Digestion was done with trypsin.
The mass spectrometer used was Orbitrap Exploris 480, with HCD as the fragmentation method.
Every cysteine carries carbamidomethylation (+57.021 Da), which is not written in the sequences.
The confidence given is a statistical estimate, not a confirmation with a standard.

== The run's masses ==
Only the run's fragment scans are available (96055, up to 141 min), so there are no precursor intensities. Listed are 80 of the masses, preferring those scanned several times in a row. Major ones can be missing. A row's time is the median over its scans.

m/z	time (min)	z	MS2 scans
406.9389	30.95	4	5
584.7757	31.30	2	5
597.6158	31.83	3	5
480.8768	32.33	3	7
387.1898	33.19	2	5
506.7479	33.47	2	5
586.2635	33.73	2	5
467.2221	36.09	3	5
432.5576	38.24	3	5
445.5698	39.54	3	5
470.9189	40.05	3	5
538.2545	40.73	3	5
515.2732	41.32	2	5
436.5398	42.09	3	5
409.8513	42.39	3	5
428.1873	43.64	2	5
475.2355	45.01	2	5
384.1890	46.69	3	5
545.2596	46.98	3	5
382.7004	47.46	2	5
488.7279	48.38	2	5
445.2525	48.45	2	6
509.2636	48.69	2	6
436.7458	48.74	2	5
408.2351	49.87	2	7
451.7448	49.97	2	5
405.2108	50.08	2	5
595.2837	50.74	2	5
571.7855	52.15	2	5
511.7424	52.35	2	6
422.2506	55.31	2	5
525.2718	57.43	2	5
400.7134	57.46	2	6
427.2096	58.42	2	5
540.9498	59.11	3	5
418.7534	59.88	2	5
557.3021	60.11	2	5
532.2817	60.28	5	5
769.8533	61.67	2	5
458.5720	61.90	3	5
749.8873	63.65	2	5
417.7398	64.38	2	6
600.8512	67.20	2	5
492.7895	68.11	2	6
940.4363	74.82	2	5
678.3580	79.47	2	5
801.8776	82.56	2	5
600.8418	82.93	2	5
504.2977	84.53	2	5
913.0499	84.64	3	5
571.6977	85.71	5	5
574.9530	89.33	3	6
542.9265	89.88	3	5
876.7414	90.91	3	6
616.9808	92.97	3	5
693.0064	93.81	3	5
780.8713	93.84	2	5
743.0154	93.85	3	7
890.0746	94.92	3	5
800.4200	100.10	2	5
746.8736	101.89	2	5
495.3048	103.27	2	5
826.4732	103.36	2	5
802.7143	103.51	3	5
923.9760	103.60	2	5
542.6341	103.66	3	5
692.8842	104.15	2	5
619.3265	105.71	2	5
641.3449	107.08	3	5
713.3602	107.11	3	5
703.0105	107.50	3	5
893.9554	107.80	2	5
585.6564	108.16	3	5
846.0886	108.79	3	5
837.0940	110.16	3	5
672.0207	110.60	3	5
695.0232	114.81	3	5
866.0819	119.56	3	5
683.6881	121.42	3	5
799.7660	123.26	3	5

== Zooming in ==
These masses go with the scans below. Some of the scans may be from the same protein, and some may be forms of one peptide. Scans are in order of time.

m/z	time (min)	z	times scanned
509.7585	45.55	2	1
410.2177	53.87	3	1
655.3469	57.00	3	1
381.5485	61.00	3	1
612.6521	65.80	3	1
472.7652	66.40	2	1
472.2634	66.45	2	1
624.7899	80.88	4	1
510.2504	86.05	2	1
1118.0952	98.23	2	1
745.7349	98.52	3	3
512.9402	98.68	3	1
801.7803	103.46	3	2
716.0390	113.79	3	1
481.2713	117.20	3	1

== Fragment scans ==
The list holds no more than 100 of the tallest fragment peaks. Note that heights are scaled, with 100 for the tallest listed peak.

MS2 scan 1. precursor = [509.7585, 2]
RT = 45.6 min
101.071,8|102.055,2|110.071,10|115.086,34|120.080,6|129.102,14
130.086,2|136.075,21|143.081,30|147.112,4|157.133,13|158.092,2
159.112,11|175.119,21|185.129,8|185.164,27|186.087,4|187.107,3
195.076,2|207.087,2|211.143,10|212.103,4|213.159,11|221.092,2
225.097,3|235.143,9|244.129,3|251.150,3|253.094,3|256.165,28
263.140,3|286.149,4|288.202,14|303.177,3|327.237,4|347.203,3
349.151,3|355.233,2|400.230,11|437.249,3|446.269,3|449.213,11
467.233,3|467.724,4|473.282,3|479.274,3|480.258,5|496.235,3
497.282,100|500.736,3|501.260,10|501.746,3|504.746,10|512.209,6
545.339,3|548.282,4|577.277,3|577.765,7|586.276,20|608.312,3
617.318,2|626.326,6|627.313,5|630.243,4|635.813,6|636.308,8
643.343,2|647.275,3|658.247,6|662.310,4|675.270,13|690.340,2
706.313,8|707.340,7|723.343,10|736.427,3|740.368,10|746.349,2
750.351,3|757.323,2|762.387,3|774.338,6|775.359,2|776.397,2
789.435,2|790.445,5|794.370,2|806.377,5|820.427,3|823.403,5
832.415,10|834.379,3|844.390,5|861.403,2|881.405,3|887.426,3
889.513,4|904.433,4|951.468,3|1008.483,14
Assignments: nothing assigned
Potential peptides: no peptide assigned

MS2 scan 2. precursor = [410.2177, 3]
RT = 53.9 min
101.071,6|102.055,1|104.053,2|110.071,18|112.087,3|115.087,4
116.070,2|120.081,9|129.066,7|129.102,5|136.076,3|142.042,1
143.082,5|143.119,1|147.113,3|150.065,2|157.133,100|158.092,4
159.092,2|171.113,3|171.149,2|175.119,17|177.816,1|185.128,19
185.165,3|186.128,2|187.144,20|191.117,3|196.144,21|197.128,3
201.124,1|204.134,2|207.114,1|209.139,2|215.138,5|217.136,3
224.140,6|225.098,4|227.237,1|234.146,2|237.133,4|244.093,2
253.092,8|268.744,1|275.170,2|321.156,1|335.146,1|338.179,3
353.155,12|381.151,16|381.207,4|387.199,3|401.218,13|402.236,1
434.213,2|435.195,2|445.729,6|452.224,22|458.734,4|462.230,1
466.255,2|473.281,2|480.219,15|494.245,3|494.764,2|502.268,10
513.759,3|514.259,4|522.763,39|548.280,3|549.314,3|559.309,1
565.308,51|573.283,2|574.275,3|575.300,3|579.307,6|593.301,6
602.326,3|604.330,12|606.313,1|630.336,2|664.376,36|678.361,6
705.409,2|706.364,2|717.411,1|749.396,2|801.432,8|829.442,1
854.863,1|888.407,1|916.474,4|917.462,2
Assignments: internal-GA-CO at 101.071, immonium H at 110.071, immonium R-NH3 at 112.087, internal-GA at 129.066, immonium Y at 136.076, internal-LG-CO at 143.119, a(2) at 157.133, y(1)-NH3 at 158.092, internal-LG at 171.113, y(1) at 175.119, b(2) at 185.128, internal-HV-CO at 209.139, b(3)-H2O at 224.140, internal-DH-CO at 225.098, internal-HV at 237.133, internal-GAD at 244.093, internal-DH at 253.092, y(2)-NH3 at 321.156, y(2) at 338.179, internal-GADH at 381.151, y(6)^2 at 401.218, y(3)-H2O at 434.213, y(3)-NH3 at 435.195, y(3) at 452.224, y(7)^2 at 458.734, y(9)-H2O^2 at 513.759, y(9)^2 at 522.763, y(4)-NH3 at 548.280, y(4) at 565.308, y(10)^2 at 579.307, y(5) at 664.376, y(6) at 801.432
Potential peptides:
1. ALGADHVINYR | 99%
Protein: Alcohol dehydrogenase (RL2813, Q1MFH1, Rhizobium johnstonii)

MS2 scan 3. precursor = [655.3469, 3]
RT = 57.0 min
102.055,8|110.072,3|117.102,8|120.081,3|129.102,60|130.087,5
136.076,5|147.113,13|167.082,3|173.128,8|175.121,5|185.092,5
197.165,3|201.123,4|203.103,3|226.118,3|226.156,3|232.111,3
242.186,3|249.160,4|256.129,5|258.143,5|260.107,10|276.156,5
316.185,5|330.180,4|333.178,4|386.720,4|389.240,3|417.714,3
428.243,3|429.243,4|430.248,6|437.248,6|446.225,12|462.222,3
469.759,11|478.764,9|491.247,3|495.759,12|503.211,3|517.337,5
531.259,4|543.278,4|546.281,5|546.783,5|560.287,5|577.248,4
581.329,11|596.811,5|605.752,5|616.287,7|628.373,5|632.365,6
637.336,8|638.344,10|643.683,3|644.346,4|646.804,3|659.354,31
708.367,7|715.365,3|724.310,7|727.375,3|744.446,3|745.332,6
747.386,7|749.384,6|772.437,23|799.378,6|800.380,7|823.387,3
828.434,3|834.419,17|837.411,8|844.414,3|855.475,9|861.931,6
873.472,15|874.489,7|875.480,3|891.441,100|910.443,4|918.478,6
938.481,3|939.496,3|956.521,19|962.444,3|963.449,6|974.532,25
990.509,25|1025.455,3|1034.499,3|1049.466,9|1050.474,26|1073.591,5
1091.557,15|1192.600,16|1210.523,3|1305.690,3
Assignments: immonium E at 102.055, y(1)-H2O at 129.102, y(1)-NH3 at 130.087, y(1) at 147.113, internal-TV-CO at 173.128, internal-TT-H2O at 185.092, internal-TV at 201.123, internal-TT at 203.103, b(2) at 242.186, y(2)-H2O at 258.143, y(2) at 276.156, internal-ITT at 316.185, b(6)^2 at 330.180, b(7)^2 at 386.720, y(3) at 389.240, y(7)^2 at 417.714, b(8)-H2O^2 at 428.243, b(8)^2 at 437.248, y(8)^2 at 446.225, b(9)-H2O^2 at 478.764, y(9)^2 at 495.759, y(4) at 517.337, y(10)^2 at 546.281, y(10)^2 M+1 at 546.783, b(5) at 560.287, y(11)^2 at 596.811, y(5) at 632.365, y(12)-H2O^2 at 644.346, b(6) at 659.354, a(7) at 744.446, y(6) at 747.386, b(7) at 772.437, y(7) at 834.419, b(8)-H2O at 855.475, y(16)^2 at 861.931, y(8) at 891.441, y(17)^2 at 918.478, b(9)-H2O at 956.521, b(9) at 974.532, y(9) at 990.509, b(10) at 1073.591, y(10) at 1091.557, y(11) at 1192.600, y(12) at 1305.690
Potential peptides:
1. KIGCTVITTVGSDDKIEK | 99%
Protein: Alcohol dehydrogenase (RL2813, Q1MFH1, Rhizobium johnstonii)

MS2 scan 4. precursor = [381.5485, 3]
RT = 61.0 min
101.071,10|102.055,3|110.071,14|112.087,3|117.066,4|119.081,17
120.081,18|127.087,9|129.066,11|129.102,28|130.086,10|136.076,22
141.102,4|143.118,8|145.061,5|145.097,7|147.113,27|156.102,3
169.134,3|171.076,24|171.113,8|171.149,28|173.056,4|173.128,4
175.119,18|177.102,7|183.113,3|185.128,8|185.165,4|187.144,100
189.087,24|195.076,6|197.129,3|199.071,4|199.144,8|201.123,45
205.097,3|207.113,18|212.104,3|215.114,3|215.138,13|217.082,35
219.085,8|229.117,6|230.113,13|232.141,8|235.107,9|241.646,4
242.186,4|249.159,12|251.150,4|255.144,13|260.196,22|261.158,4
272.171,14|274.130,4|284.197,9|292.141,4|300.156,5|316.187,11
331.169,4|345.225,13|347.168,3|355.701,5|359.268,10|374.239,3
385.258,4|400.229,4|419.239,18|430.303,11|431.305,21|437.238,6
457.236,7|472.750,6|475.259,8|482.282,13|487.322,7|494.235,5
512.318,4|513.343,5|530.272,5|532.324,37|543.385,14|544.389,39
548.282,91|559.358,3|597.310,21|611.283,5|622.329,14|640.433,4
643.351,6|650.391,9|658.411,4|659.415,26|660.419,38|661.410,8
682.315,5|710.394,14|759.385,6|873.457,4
Assignments: immonium H at 110.071, immonium R-NH3 at 112.087, immonium Y at 136.076, a(2) at 171.149, y(1) at 175.119, b(2) at 199.144, y(2)-NH3 at 215.114, y(2) at 232.141, y(4)^2 at 241.646, a(3) at 242.186, y(3) at 345.225, y(6)^2 at 355.701, y(8)^2 at 472.750, y(4) at 482.282, y(5) at 597.310, b(6)-H2O at 643.351, y(6) at 710.394, y(7) at 873.457
Potential peptides:
1. VVAYIDHLGR | 99%
Protein: Ig-like domain-containing protein (RL2537, Q1MG98, Rhizobium johnstonii)

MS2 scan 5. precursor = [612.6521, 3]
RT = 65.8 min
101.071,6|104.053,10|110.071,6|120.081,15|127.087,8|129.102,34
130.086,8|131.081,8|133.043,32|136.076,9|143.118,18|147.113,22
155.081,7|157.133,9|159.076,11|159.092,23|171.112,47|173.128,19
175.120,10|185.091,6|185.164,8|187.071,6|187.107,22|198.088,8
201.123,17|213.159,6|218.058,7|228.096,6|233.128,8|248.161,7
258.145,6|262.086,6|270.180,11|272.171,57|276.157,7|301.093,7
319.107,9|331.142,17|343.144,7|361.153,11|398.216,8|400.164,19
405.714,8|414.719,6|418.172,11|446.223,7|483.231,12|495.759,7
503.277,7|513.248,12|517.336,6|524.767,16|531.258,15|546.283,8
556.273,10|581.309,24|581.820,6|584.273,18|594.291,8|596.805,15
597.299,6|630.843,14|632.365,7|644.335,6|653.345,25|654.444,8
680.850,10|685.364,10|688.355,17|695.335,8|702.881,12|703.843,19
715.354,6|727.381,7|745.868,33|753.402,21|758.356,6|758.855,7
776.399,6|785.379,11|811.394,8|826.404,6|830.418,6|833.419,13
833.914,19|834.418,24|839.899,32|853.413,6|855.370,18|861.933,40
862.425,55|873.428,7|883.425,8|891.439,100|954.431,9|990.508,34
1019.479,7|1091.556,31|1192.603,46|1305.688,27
Relative to scan 3, this peptide measures about 128.08 Da lighter. The peaks in common include that scan's y(9), y(9)^2, y(10), y(10)^2, y(11), y(11)^2, y(12) and y(16)^2. Shifted by that mass: that scan's b(6) to 531.258 (b(5) here).
Assignments: y(1)-H2O at 129.102, y(1)-NH3 at 130.086, immonium C(cam) at 133.043, a(2) at 143.118, y(1) at 147.113, b(2) at 171.112, internal-TV-CO at 173.128, internal-VI-CO at 185.164, internal-TV at 201.123, internal-VI at 213.159, internal-GC at 218.058, y(2)-H2O at 258.145, internal-CT at 262.086, y(2) at 276.157, internal-GCT-H2O at 301.093, internal-GCT at 319.107, b(3) at 331.142, internal-CTV-H2O at 343.144, internal-CTV at 361.153, internal-GCTV at 418.172, y(8)^2 at 446.223, y(9)^2 at 495.759, b(5)-H2O at 513.248, y(4) at 517.336, b(5) at 531.258, y(10)^2 at 546.283, y(11)^2 at 596.805, y(5) at 632.365, y(12)^2 at 653.345, y(13)^2 at 702.881, b(14)-H2O^2 at 715.354, b(7)-H2O at 727.381, y(14)^2 at 753.402, y(15)^2 at 833.419, y(15)^2 M+1 at 833.914, y(7) at 834.418, y(16)-NH3^2 at 853.413, y(16)^2 at 861.933, y(8)-H2O at 873.428, y(8) at 891.439, y(9) at 990.508, y(10) at 1091.556, y(11) at 1192.603, y(12) at 1305.688
Potential peptides:
1. IGCTVITTVGSDDKIEK | 99%
Protein: Alcohol dehydrogenase (RL2813, Q1MFH1, Rhizobium johnstonii)

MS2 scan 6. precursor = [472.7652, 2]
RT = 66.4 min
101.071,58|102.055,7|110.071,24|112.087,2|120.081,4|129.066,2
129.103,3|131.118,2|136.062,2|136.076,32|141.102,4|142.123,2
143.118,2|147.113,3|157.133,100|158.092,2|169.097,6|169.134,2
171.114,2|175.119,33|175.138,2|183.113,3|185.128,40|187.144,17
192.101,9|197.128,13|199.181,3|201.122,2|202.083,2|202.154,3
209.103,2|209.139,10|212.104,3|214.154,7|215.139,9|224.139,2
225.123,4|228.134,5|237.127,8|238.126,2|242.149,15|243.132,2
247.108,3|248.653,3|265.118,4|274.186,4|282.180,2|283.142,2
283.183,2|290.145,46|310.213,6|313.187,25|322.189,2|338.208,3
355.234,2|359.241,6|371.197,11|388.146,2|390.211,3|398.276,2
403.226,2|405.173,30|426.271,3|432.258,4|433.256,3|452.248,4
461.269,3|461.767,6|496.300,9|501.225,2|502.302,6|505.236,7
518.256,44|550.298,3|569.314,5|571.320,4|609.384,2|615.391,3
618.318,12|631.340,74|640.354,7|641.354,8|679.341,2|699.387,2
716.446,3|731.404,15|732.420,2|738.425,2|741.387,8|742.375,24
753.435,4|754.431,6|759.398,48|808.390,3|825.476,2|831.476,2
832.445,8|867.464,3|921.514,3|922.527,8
Assignments: immonium Q at 101.071, immonium R-NH3 at 112.087, a(2) at 157.133, y(1)-NH3 at 158.092, y(1) at 175.119, b(2) at 185.128, internal-LQ-CO at 214.154, internal-LQ at 242.149, y(2) at 290.145, b(3) at 313.187, internal-LQL at 355.234, y(6)-H2O^2 at 371.197, y(3)-NH3 at 388.146, a(4) at 398.276, y(3) at 405.173, b(4) at 426.271, y(4)-NH3 at 501.225, y(4) at 518.256, y(5) at 631.340, y(6)-H2O at 741.387, y(6)-NH3 at 742.375, y(6) at 759.398
Potential peptides:
1. ALQLIDDR with an M+1 precursor | 99%
Protein: Alcohol dehydrogenase (RL2813, Q1MFH1, Rhizobium johnstonii)

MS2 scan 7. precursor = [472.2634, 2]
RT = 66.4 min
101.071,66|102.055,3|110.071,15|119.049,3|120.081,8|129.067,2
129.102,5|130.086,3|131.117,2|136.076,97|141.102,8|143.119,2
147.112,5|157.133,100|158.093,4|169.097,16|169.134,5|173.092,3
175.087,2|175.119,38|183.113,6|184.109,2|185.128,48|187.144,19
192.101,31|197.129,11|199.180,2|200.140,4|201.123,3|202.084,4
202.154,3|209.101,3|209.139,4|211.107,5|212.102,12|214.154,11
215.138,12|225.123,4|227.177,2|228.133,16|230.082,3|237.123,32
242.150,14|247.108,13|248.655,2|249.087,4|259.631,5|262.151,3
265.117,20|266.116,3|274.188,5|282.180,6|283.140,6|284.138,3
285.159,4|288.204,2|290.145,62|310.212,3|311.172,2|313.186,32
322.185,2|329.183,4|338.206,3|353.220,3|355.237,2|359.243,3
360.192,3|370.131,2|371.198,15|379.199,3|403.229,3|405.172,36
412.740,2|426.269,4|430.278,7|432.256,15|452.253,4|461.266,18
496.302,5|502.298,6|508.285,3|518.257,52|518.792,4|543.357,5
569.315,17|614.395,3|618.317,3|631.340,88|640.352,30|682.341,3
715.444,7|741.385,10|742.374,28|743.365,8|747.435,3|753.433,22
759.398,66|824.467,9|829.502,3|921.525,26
Assignments: immonium Q at 101.071, a(2) at 157.133, y(1)-NH3 at 158.093, y(1) at 175.119, b(2) at 185.128, internal-LI-CO at 199.180, internal-LQ-CO at 214.154, internal-LI at 227.177, internal-LQ at 242.150, y(4)^2 at 259.631, y(2) at 290.145, b(3) at 313.186, y(6)-H2O^2 at 371.198, y(3) at 405.172, b(4) at 426.269, y(4) at 518.257, y(5) at 631.340, y(6)-H2O at 741.385, y(6)-NH3 at 742.374, y(6) at 759.398
Potential peptides:
1. ALQLIDDR | 90%
Protein: Alcohol dehydrogenase (RL2813, Q1MFH1, Rhizobium johnstonii)
Likely co-fragmented peptide: YTINPAIAHGLSR [z=3] - y(2) at 262.151, b(2) at 265.117, y(4) at 432.256, y(5) at 569.315, y(6) at 640.352, y(7) at 753.433, y(8) at 824.467, y(9) at 921.525

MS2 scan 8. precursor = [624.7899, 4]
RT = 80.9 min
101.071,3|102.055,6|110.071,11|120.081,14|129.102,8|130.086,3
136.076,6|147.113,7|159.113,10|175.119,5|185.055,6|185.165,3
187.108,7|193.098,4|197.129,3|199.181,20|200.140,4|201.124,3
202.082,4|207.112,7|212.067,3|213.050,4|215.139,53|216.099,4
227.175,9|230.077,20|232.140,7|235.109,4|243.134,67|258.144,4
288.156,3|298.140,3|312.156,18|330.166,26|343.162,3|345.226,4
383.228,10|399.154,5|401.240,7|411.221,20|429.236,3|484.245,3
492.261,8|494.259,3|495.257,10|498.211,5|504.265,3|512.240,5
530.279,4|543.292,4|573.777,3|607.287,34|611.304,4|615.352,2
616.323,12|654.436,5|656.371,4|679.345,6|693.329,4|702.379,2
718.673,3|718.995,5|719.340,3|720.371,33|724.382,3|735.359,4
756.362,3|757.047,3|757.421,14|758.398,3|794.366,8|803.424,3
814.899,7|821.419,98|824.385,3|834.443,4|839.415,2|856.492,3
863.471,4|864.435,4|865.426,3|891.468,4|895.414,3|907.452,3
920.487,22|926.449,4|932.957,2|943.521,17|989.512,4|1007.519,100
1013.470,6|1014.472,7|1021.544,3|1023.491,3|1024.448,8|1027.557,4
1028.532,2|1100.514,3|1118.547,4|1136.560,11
Assignments: immonium Q at 101.071, immonium E at 102.055, immonium H at 110.071, immonium F at 120.081, y(1)-H2O at 129.102, y(1)-NH3 at 130.086, y(1) at 147.113, a(2) at 202.082, b(2)-H2O at 212.067, b(2)-NH3 at 213.050, b(2) at 230.077, y(2)-H2O at 258.144, b(3) at 343.162, y(6) at 679.345, y(12)^2 at 693.329, y(19)^3 at 718.673, y(20)^3 at 756.362, y(7) at 794.366, y(15)^2 at 814.899, y(16)^2 at 864.435, y(8) at 907.452, y(17)^2 at 932.957
Potential peptides:
1. DNLCEHVSGVHGFHLDGFAQEK | 90%
Protein: Alcohol dehydrogenase (RL2813, Q1MFH1, Rhizobium johnstonii)
Likely co-fragmented peptide: LESVTLDM[Oxidation]LGR [z=2] - y(1) at 175.119, y(2) at 232.140, b(2) at 243.134, b(3) at 330.166, y(3) at 345.226, b(4) at 429.236, y(4) at 492.261, y(5) at 607.287, y(6) at 720.371, b(7) at 758.398, y(7) at 821.419, y(8) at 920.487, y(9) at 1007.519, y(10) at 1136.560

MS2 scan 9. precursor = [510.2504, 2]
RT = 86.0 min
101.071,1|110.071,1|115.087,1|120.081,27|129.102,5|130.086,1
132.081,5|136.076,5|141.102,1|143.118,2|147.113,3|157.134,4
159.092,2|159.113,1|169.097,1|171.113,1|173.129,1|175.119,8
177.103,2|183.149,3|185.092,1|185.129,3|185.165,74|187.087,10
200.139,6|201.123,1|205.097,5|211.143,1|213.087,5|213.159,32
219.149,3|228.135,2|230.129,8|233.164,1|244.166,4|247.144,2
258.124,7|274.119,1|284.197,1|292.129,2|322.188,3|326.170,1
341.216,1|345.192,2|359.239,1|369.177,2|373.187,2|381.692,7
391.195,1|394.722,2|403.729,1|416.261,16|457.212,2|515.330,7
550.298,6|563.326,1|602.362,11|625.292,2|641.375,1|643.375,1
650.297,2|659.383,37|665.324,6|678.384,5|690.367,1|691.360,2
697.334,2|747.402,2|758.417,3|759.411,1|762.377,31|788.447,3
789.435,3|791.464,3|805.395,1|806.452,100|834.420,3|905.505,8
Assignments: immonium F at 120.081, immonium W at 159.092, y(1) at 175.119, a(2) at 230.129, b(2) at 258.124, y(2) at 322.188, y(6)^2 at 381.692, y(4) at 550.298, y(5) at 665.324, y(6) at 762.377
Potential peptides:
1. AWPDEVFR | 70%
Protein: Urease accessory protein UreF (ureF, Q1MCW3, Rhizobium johnstonii), if the peptide is right
Likely co-fragmented peptide: LVFGSVGALR [z=2] - b(2) at 213.159, y(3) at 359.239, y(4) at 416.261, y(5) at 515.330, y(6) at 602.362, y(7) at 659.383, y(8) at 806.452

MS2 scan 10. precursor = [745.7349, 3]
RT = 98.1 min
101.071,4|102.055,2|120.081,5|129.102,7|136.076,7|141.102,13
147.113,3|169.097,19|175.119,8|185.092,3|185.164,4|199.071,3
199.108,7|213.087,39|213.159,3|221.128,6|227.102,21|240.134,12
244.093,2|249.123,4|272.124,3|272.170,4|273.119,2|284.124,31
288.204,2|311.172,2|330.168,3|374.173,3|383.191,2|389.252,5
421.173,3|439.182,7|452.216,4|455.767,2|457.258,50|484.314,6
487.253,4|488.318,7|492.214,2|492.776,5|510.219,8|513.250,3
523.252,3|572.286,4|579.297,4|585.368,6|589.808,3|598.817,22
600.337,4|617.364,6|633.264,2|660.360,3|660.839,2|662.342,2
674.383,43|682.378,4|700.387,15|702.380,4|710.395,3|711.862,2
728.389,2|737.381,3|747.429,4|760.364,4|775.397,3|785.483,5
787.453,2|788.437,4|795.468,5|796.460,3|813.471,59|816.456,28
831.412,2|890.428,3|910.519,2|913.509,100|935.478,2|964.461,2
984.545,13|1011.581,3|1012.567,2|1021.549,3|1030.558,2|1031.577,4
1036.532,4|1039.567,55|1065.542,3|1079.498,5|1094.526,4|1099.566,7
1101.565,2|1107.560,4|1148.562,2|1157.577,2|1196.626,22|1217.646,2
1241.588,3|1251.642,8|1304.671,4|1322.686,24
Assignments: immonium E at 102.055, internal-AP-CO at 141.102, internal-AP at 169.097, y(1) at 175.119, internal-PD-CO at 185.092, internal-PE-CO at 199.108, internal-PD at 213.087, internal-PE at 227.102, internal-APA at 240.134, internal-PDA at 284.124, y(2) at 288.204, internal-APAA at 311.172, internal-ITD at 330.168, y(3) at 389.252, internal-PEPD at 439.182, internal-PDAPA at 452.216, b(8)^2 at 455.767, y(9)^2 at 457.258, b(4) at 484.314, y(4) at 488.318, y(10)^2 at 492.776, internal-PEPDA at 510.219, internal-PDAPAA at 523.252, b(5) at 585.368, y(12)-H2O^2 at 589.808, y(12)^2 at 598.817, y(5)-NH3 at 600.337, y(5) at 617.364, y(6) at 674.383, b(6)-H2O at 682.378, b(6) at 700.387, y(14)^2 at 711.862, y(7)-NH3 at 728.389, b(14)-NH3^2 at 737.381, b(7)-H2O at 795.468, b(7) at 813.471, y(8) at 816.456, b(8) at 910.519, y(9) at 913.509, y(10) at 984.545, b(9)-H2O at 1021.549, b(9) at 1039.567, y(11) at 1099.566, y(12) at 1196.626, b(11) at 1251.642, b(12)-H2O at 1304.671, b(12) at 1322.686
Potential peptides:
1. KLEITDLPEPDAPAAGEVTLR | 99%
Protein: Alcohol dehydrogenase (RL2813, Q1MFH1, Rhizobium johnstonii)

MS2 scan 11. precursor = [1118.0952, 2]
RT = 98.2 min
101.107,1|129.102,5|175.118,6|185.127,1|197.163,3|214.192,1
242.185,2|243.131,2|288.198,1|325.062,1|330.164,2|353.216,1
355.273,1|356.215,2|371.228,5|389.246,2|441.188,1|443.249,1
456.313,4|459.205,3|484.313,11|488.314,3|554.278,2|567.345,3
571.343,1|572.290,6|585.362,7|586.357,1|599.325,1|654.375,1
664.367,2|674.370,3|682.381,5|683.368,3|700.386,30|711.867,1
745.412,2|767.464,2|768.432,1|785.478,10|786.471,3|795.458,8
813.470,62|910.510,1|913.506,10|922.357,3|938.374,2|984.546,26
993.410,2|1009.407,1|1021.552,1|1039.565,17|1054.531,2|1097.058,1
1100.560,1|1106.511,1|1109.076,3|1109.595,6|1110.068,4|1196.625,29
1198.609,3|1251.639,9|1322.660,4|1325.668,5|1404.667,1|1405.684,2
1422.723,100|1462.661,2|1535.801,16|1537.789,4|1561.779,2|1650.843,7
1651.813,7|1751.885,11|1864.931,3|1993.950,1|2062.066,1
Same neutral mass as scan 10, in a different charge state and at about the same time. The peaks in common include scan 10's y(2), y(3), y(4), y(6), y(9), y(10), y(12) and y(14)^2.
Assignments: a(1) at 101.107, y(1) at 175.118, a(2) at 214.192, b(2) at 242.185, internal-LE at 243.131, y(2) at 288.198, internal-ITD at 330.164, b(3)-H2O at 353.216, internal-LEI at 356.215, b(3) at 371.228, y(3) at 389.246, internal-ITDL at 443.249, a(4) at 456.313, internal-EITD at 459.205, b(4) at 484.313, y(4) at 488.314, b(5)-H2O at 567.345, b(5) at 585.362, y(6) at 674.370, b(6)-H2O at 682.381, b(6)-NH3 at 683.368, b(6) at 700.386, y(14)^2 at 711.867, y(7) at 745.412, a(7) at 785.478, b(7)-H2O at 795.458, b(7) at 813.470, b(8) at 910.510, y(9) at 913.506, y(10) at 984.546, b(9)-H2O at 1021.552, b(9) at 1039.565, p-H2O^2 at 1109.076, p-NH3^2 at 1109.595, y(12) at 1196.625, b(11) at 1251.639, b(12) at 1322.660, y(13) at 1325.668, y(14)-NH3 at 1405.684, y(14) at 1422.723, y(15) at 1535.801, y(16) at 1650.843, y(17) at 1751.885, y(18) at 1864.931
Potential peptides:
1. KLEITDLPEPDAPAAGEVTLR | 99%
Protein: Alcohol dehydrogenase (RL2813, Q1MFH1, Rhizobium johnstonii)

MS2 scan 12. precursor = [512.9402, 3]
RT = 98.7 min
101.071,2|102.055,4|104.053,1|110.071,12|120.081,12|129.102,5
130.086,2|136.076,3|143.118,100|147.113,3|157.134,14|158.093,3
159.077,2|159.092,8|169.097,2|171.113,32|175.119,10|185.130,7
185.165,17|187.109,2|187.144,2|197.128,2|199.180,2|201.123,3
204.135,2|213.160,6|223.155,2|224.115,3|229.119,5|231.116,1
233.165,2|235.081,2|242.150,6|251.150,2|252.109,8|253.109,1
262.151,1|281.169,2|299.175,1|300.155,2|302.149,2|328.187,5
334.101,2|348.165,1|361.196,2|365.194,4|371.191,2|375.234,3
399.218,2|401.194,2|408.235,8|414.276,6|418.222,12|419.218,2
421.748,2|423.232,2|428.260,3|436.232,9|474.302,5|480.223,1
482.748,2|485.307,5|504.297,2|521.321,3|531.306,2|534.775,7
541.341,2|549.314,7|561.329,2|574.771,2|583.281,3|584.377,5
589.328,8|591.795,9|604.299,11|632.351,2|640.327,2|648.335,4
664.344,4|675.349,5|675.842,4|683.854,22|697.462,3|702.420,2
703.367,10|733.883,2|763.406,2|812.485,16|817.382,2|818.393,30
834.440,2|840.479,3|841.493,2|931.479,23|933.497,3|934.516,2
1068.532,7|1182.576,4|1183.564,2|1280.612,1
Assignments: immonium H at 110.071, a(2) at 143.118, internal-AL-CO at 157.134, y(1)-NH3 at 158.093, immonium W at 159.092, b(2) at 171.113, y(1) at 175.119, internal-AL at 185.130, internal-ID-CO at 201.123, internal-HI-CO at 223.155, internal-NH-CO at 224.115, internal-ID at 229.119, b(3) at 242.150, internal-HI at 251.150, internal-NH at 252.109, internal-IDV at 328.187, y(2) at 361.196, internal-LNH at 365.194, y(3)-NH3 at 401.194, y(3) at 418.222, internal-ALNH at 436.232, internal-NHID at 480.223, y(8)^2 at 534.775, y(9)-NH3^2 at 583.281, y(9)^2 at 591.795, y(4) at 604.299, y(10)^2 at 648.335, y(11)^2 at 683.854, y(5) at 703.367, y(6) at 818.393, b(8) at 834.440, y(7) at 931.479, y(8) at 1068.532, y(9) at 1182.576
Potential peptides:
1. AVALNHIDVWGWR | 99%
Protein: Alcohol dehydrogenase (RL2813, Q1MFH1, Rhizobium johnstonii)

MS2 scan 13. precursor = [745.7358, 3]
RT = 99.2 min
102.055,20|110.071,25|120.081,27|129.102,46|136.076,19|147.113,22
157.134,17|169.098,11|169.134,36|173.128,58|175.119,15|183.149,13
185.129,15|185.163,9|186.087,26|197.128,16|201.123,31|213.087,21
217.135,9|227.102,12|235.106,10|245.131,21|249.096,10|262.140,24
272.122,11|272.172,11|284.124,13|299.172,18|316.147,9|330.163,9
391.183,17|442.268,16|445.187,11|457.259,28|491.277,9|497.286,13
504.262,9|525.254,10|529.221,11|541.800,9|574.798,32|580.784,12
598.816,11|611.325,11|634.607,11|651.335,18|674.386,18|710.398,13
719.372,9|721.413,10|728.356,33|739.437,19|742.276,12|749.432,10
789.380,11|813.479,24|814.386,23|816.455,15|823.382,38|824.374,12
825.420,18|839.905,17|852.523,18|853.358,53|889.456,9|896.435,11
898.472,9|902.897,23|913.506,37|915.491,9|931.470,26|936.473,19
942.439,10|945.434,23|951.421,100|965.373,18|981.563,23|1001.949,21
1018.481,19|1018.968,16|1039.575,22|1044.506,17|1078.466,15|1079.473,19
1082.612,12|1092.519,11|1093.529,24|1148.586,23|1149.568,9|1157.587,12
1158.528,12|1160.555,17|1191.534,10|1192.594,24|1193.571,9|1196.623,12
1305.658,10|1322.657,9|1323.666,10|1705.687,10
Same precursor as scan 10. The peaks in common include that scan's b(9), y(1), y(6), y(8), y(9), y(9)^2, y(12) and y(12)^2.
Assignments: immonium E at 102.055, y(1) at 175.119, y(9)^2 at 457.259, y(12)^2 at 598.816, y(6) at 674.386, b(7) at 813.479, y(8) at 816.455, y(9) at 913.506, b(9) at 1039.575, y(12) at 1196.623, b(12)-NH3 at 1305.658
Potential peptides:
1. KLEITDLPEPDAPAAGEVTLR | 90%
Protein: Alcohol dehydrogenase (RL2813, Q1MFH1, Rhizobium johnstonii)
Likely co-fragmented peptide: IAKEPISLETPVGDEEDSHLGDFIEDK [z=4] - y(1) at 147.113, b(2) at 185.129, y(2) at 262.140, y(3) at 391.183, b(4) at 442.268, y(4) at 504.262, y(5) at 651.335, b(7) at 739.437, y(7) at 823.382, b(8) at 852.523, b(9) at 981.563, b(10) at 1082.612, y(10) at 1160.555

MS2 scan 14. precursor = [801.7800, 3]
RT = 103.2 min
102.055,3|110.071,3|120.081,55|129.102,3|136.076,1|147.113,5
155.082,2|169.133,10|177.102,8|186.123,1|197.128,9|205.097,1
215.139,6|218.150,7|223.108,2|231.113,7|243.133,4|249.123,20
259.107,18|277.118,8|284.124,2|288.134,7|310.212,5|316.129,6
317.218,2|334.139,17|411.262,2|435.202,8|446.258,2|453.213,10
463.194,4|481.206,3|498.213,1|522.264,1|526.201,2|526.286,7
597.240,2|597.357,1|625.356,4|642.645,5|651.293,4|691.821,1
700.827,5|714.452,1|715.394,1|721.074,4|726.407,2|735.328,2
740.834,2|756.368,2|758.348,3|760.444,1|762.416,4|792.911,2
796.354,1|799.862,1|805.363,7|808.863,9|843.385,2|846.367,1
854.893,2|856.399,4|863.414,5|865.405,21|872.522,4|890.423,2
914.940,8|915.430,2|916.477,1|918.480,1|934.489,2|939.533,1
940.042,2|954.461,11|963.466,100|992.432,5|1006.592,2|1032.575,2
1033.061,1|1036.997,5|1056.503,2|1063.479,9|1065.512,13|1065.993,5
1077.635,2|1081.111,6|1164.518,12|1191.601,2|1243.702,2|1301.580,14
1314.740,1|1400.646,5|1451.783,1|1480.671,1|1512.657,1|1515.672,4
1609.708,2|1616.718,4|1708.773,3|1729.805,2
Assignments: immonium E at 102.055, immonium H at 110.071, y(1)-H2O at 129.102, y(1) at 147.113, a(2) at 215.139, y(2) at 218.150, b(2) at 243.133, y(7) at 714.452, y(23)^3 at 721.074, y(16)^2 at 726.407, y(9) at 872.522, b(20)^2 at 916.477, y(20)^2 at 939.533, y(20)^2 M+1 at 940.042, y(22)^2 at 1032.575, y(23)^2 at 1081.111, y(14) at 1243.702, y(15) at 1314.740, y(16) at 1451.783
Potential peptides:
1. LEPGETILVHAGGSGIGTAAIQLAK | 90%
Protein: Alcohol dehydrogenase (RL2813, Q1MFH1, Rhizobium johnstonii)
Likely co-fragmented peptide: EFGFPVLTDVHTAEQCEEVAK [z=3] - b(2) at 277.118, y(3) at 317.218, b(3) at 334.139, y(4) at 446.258, b(4) at 481.206, y(6) at 735.328, y(8) at 992.432, y(10) at 1164.518, y(11) at 1301.580, y(12) at 1400.646, y(13) at 1515.672, y(14) at 1616.718, y(15) at 1729.805

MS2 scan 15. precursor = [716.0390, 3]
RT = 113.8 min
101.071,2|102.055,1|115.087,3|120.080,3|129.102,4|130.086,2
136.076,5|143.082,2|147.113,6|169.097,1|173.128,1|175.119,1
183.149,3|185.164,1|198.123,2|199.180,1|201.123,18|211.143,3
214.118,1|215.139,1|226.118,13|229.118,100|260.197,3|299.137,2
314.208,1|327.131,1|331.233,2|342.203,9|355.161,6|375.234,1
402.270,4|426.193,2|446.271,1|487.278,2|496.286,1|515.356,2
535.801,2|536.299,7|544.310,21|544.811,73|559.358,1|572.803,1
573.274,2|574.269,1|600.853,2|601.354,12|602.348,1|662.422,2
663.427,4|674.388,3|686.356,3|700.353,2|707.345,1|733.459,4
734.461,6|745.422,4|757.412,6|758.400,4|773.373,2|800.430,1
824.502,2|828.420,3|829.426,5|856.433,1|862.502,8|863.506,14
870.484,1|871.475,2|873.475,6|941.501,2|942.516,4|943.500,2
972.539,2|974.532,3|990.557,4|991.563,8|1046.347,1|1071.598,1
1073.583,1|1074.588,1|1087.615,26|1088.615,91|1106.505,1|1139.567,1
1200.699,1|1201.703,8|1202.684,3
Assignments: immonium Q at 101.071, a(2) at 115.087, b(2) at 143.082, y(1) at 175.119, b(3) at 214.118, y(3) at 375.234, y(4) at 446.271, y(5) at 559.358, y(6) at 674.388, y(7) at 745.422, y(8) at 873.475, y(9) at 972.539, y(10) at 1073.583, y(10) M+1 at 1074.588
Potential peptides:
1. AAASTLDDLGSATVQADIASLR | 90%
Protein: Urease accessory protein UreF (ureF, Q1MCW3, Rhizobium johnstonii)
Likely co-fragmented peptide: VEIPQEAFIAALK [z=2] - y(1) at 147.113, b(2) at 229.118, y(2) at 260.197, y(3) at 331.233, b(3) at 342.203, y(4) at 402.270, y(5) at 515.356, y(6) at 662.422, y(7) at 733.459, y(8) at 862.502, y(9) at 990.557, y(10) at 1087.615, y(11) at 1200.699

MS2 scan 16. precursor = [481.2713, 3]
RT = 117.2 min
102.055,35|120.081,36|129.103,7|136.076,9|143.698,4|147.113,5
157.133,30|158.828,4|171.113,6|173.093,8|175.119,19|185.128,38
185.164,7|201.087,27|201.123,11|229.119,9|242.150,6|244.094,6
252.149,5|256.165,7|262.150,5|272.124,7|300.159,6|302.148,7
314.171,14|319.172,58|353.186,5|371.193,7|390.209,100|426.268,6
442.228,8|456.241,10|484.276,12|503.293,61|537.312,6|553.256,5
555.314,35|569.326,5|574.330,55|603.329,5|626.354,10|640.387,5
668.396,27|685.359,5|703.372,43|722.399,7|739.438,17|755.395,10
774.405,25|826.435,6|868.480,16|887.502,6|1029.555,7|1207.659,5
Assignments: immonium E at 102.055, a(2) at 157.133, internal-VA at 171.113, internal-AE-CO at 173.093, y(1) at 175.119, b(2) at 185.128, internal-AE at 201.087, internal-EV-CO at 201.123, internal-EV at 229.119, internal-VAA at 242.150, y(5)^2 at 252.149, internal-AAL at 256.165, y(2) at 262.150, internal-AEA at 272.124, y(3)-NH3 at 302.148, b(3) at 314.171, y(3) at 319.172, internal-AEVA at 371.193, y(4) at 390.209, b(5) at 484.276, y(5) at 503.293, b(6) at 555.314, y(6) at 574.330, b(7) at 668.396, y(7)-H2O at 685.359, y(7) at 703.372, b(8) at 739.438, y(8) at 774.405, b(9) at 868.480, y(9) at 887.502
Potential peptides:
1. LAEVAALAEALAGSR | 99%
Protein: Urease accessory protein UreF (ureF, Q1MCW3, Rhizobium johnstonii)

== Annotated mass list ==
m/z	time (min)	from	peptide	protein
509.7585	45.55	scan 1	no label	-
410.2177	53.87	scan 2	ALGADHVINYR	Alcohol dehydrogenase (Q1MFH1)
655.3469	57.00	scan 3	KIGCTVITTVGSDDKIEK	Alcohol dehydrogenase (Q1MFH1)
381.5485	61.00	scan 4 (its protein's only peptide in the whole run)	VVAYIDHLGR	Ig-like domain-containing protein (Q1MG98) (rests on one peptide)
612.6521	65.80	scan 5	IGCTVITTVGSDDKIEK	Alcohol dehydrogenase (Q1MFH1)
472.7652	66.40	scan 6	ALQLIDDR with an M+1 precursor	Alcohol dehydrogenase (Q1MFH1)
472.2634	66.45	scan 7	ALQLIDDR	Alcohol dehydrogenase (Q1MFH1)
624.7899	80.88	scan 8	DNLCEHVSGVHGFHLDGFAQEK	Alcohol dehydrogenase (Q1MFH1)
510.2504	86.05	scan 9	AWPDEVFR (uncertain)	ureF, if the peptide is right
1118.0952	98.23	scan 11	KLEITDLPEPDAPAAGEVTLR	Alcohol dehydrogenase (Q1MFH1)
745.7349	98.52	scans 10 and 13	KLEITDLPEPDAPAAGEVTLR	Alcohol dehydrogenase (Q1MFH1)
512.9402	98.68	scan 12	AVALNHIDVWGWR	Alcohol dehydrogenase (Q1MFH1)
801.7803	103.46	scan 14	LEPGETILVHAGGSGIGTAAIQLAK	Alcohol dehydrogenase (Q1MFH1)
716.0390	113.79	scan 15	AAASTLDDLGSATVQADIASLR	ureF
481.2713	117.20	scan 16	LAEVAALAEALAGSR	ureF

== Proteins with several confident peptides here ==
- Scans 2, 3, 5, 6, 7, 8, 10, 11, 12, 13 and 14: 8 peptides of Alcohol dehydrogenase (RL2813, Q1MFH1, Rhizobium johnstonii). These scans cover residues 3-31, 34-46, 102-123, 163-205 and 208-218 of its 342 residues.
- Scans 15 and 16: 2 peptides of Urease accessory protein UreF (ureF, Q1MCW3, Rhizobium johnstonii). These scans cover residues 80-94 and 191-212 of its 223 residues. Scan 9 may belong here too.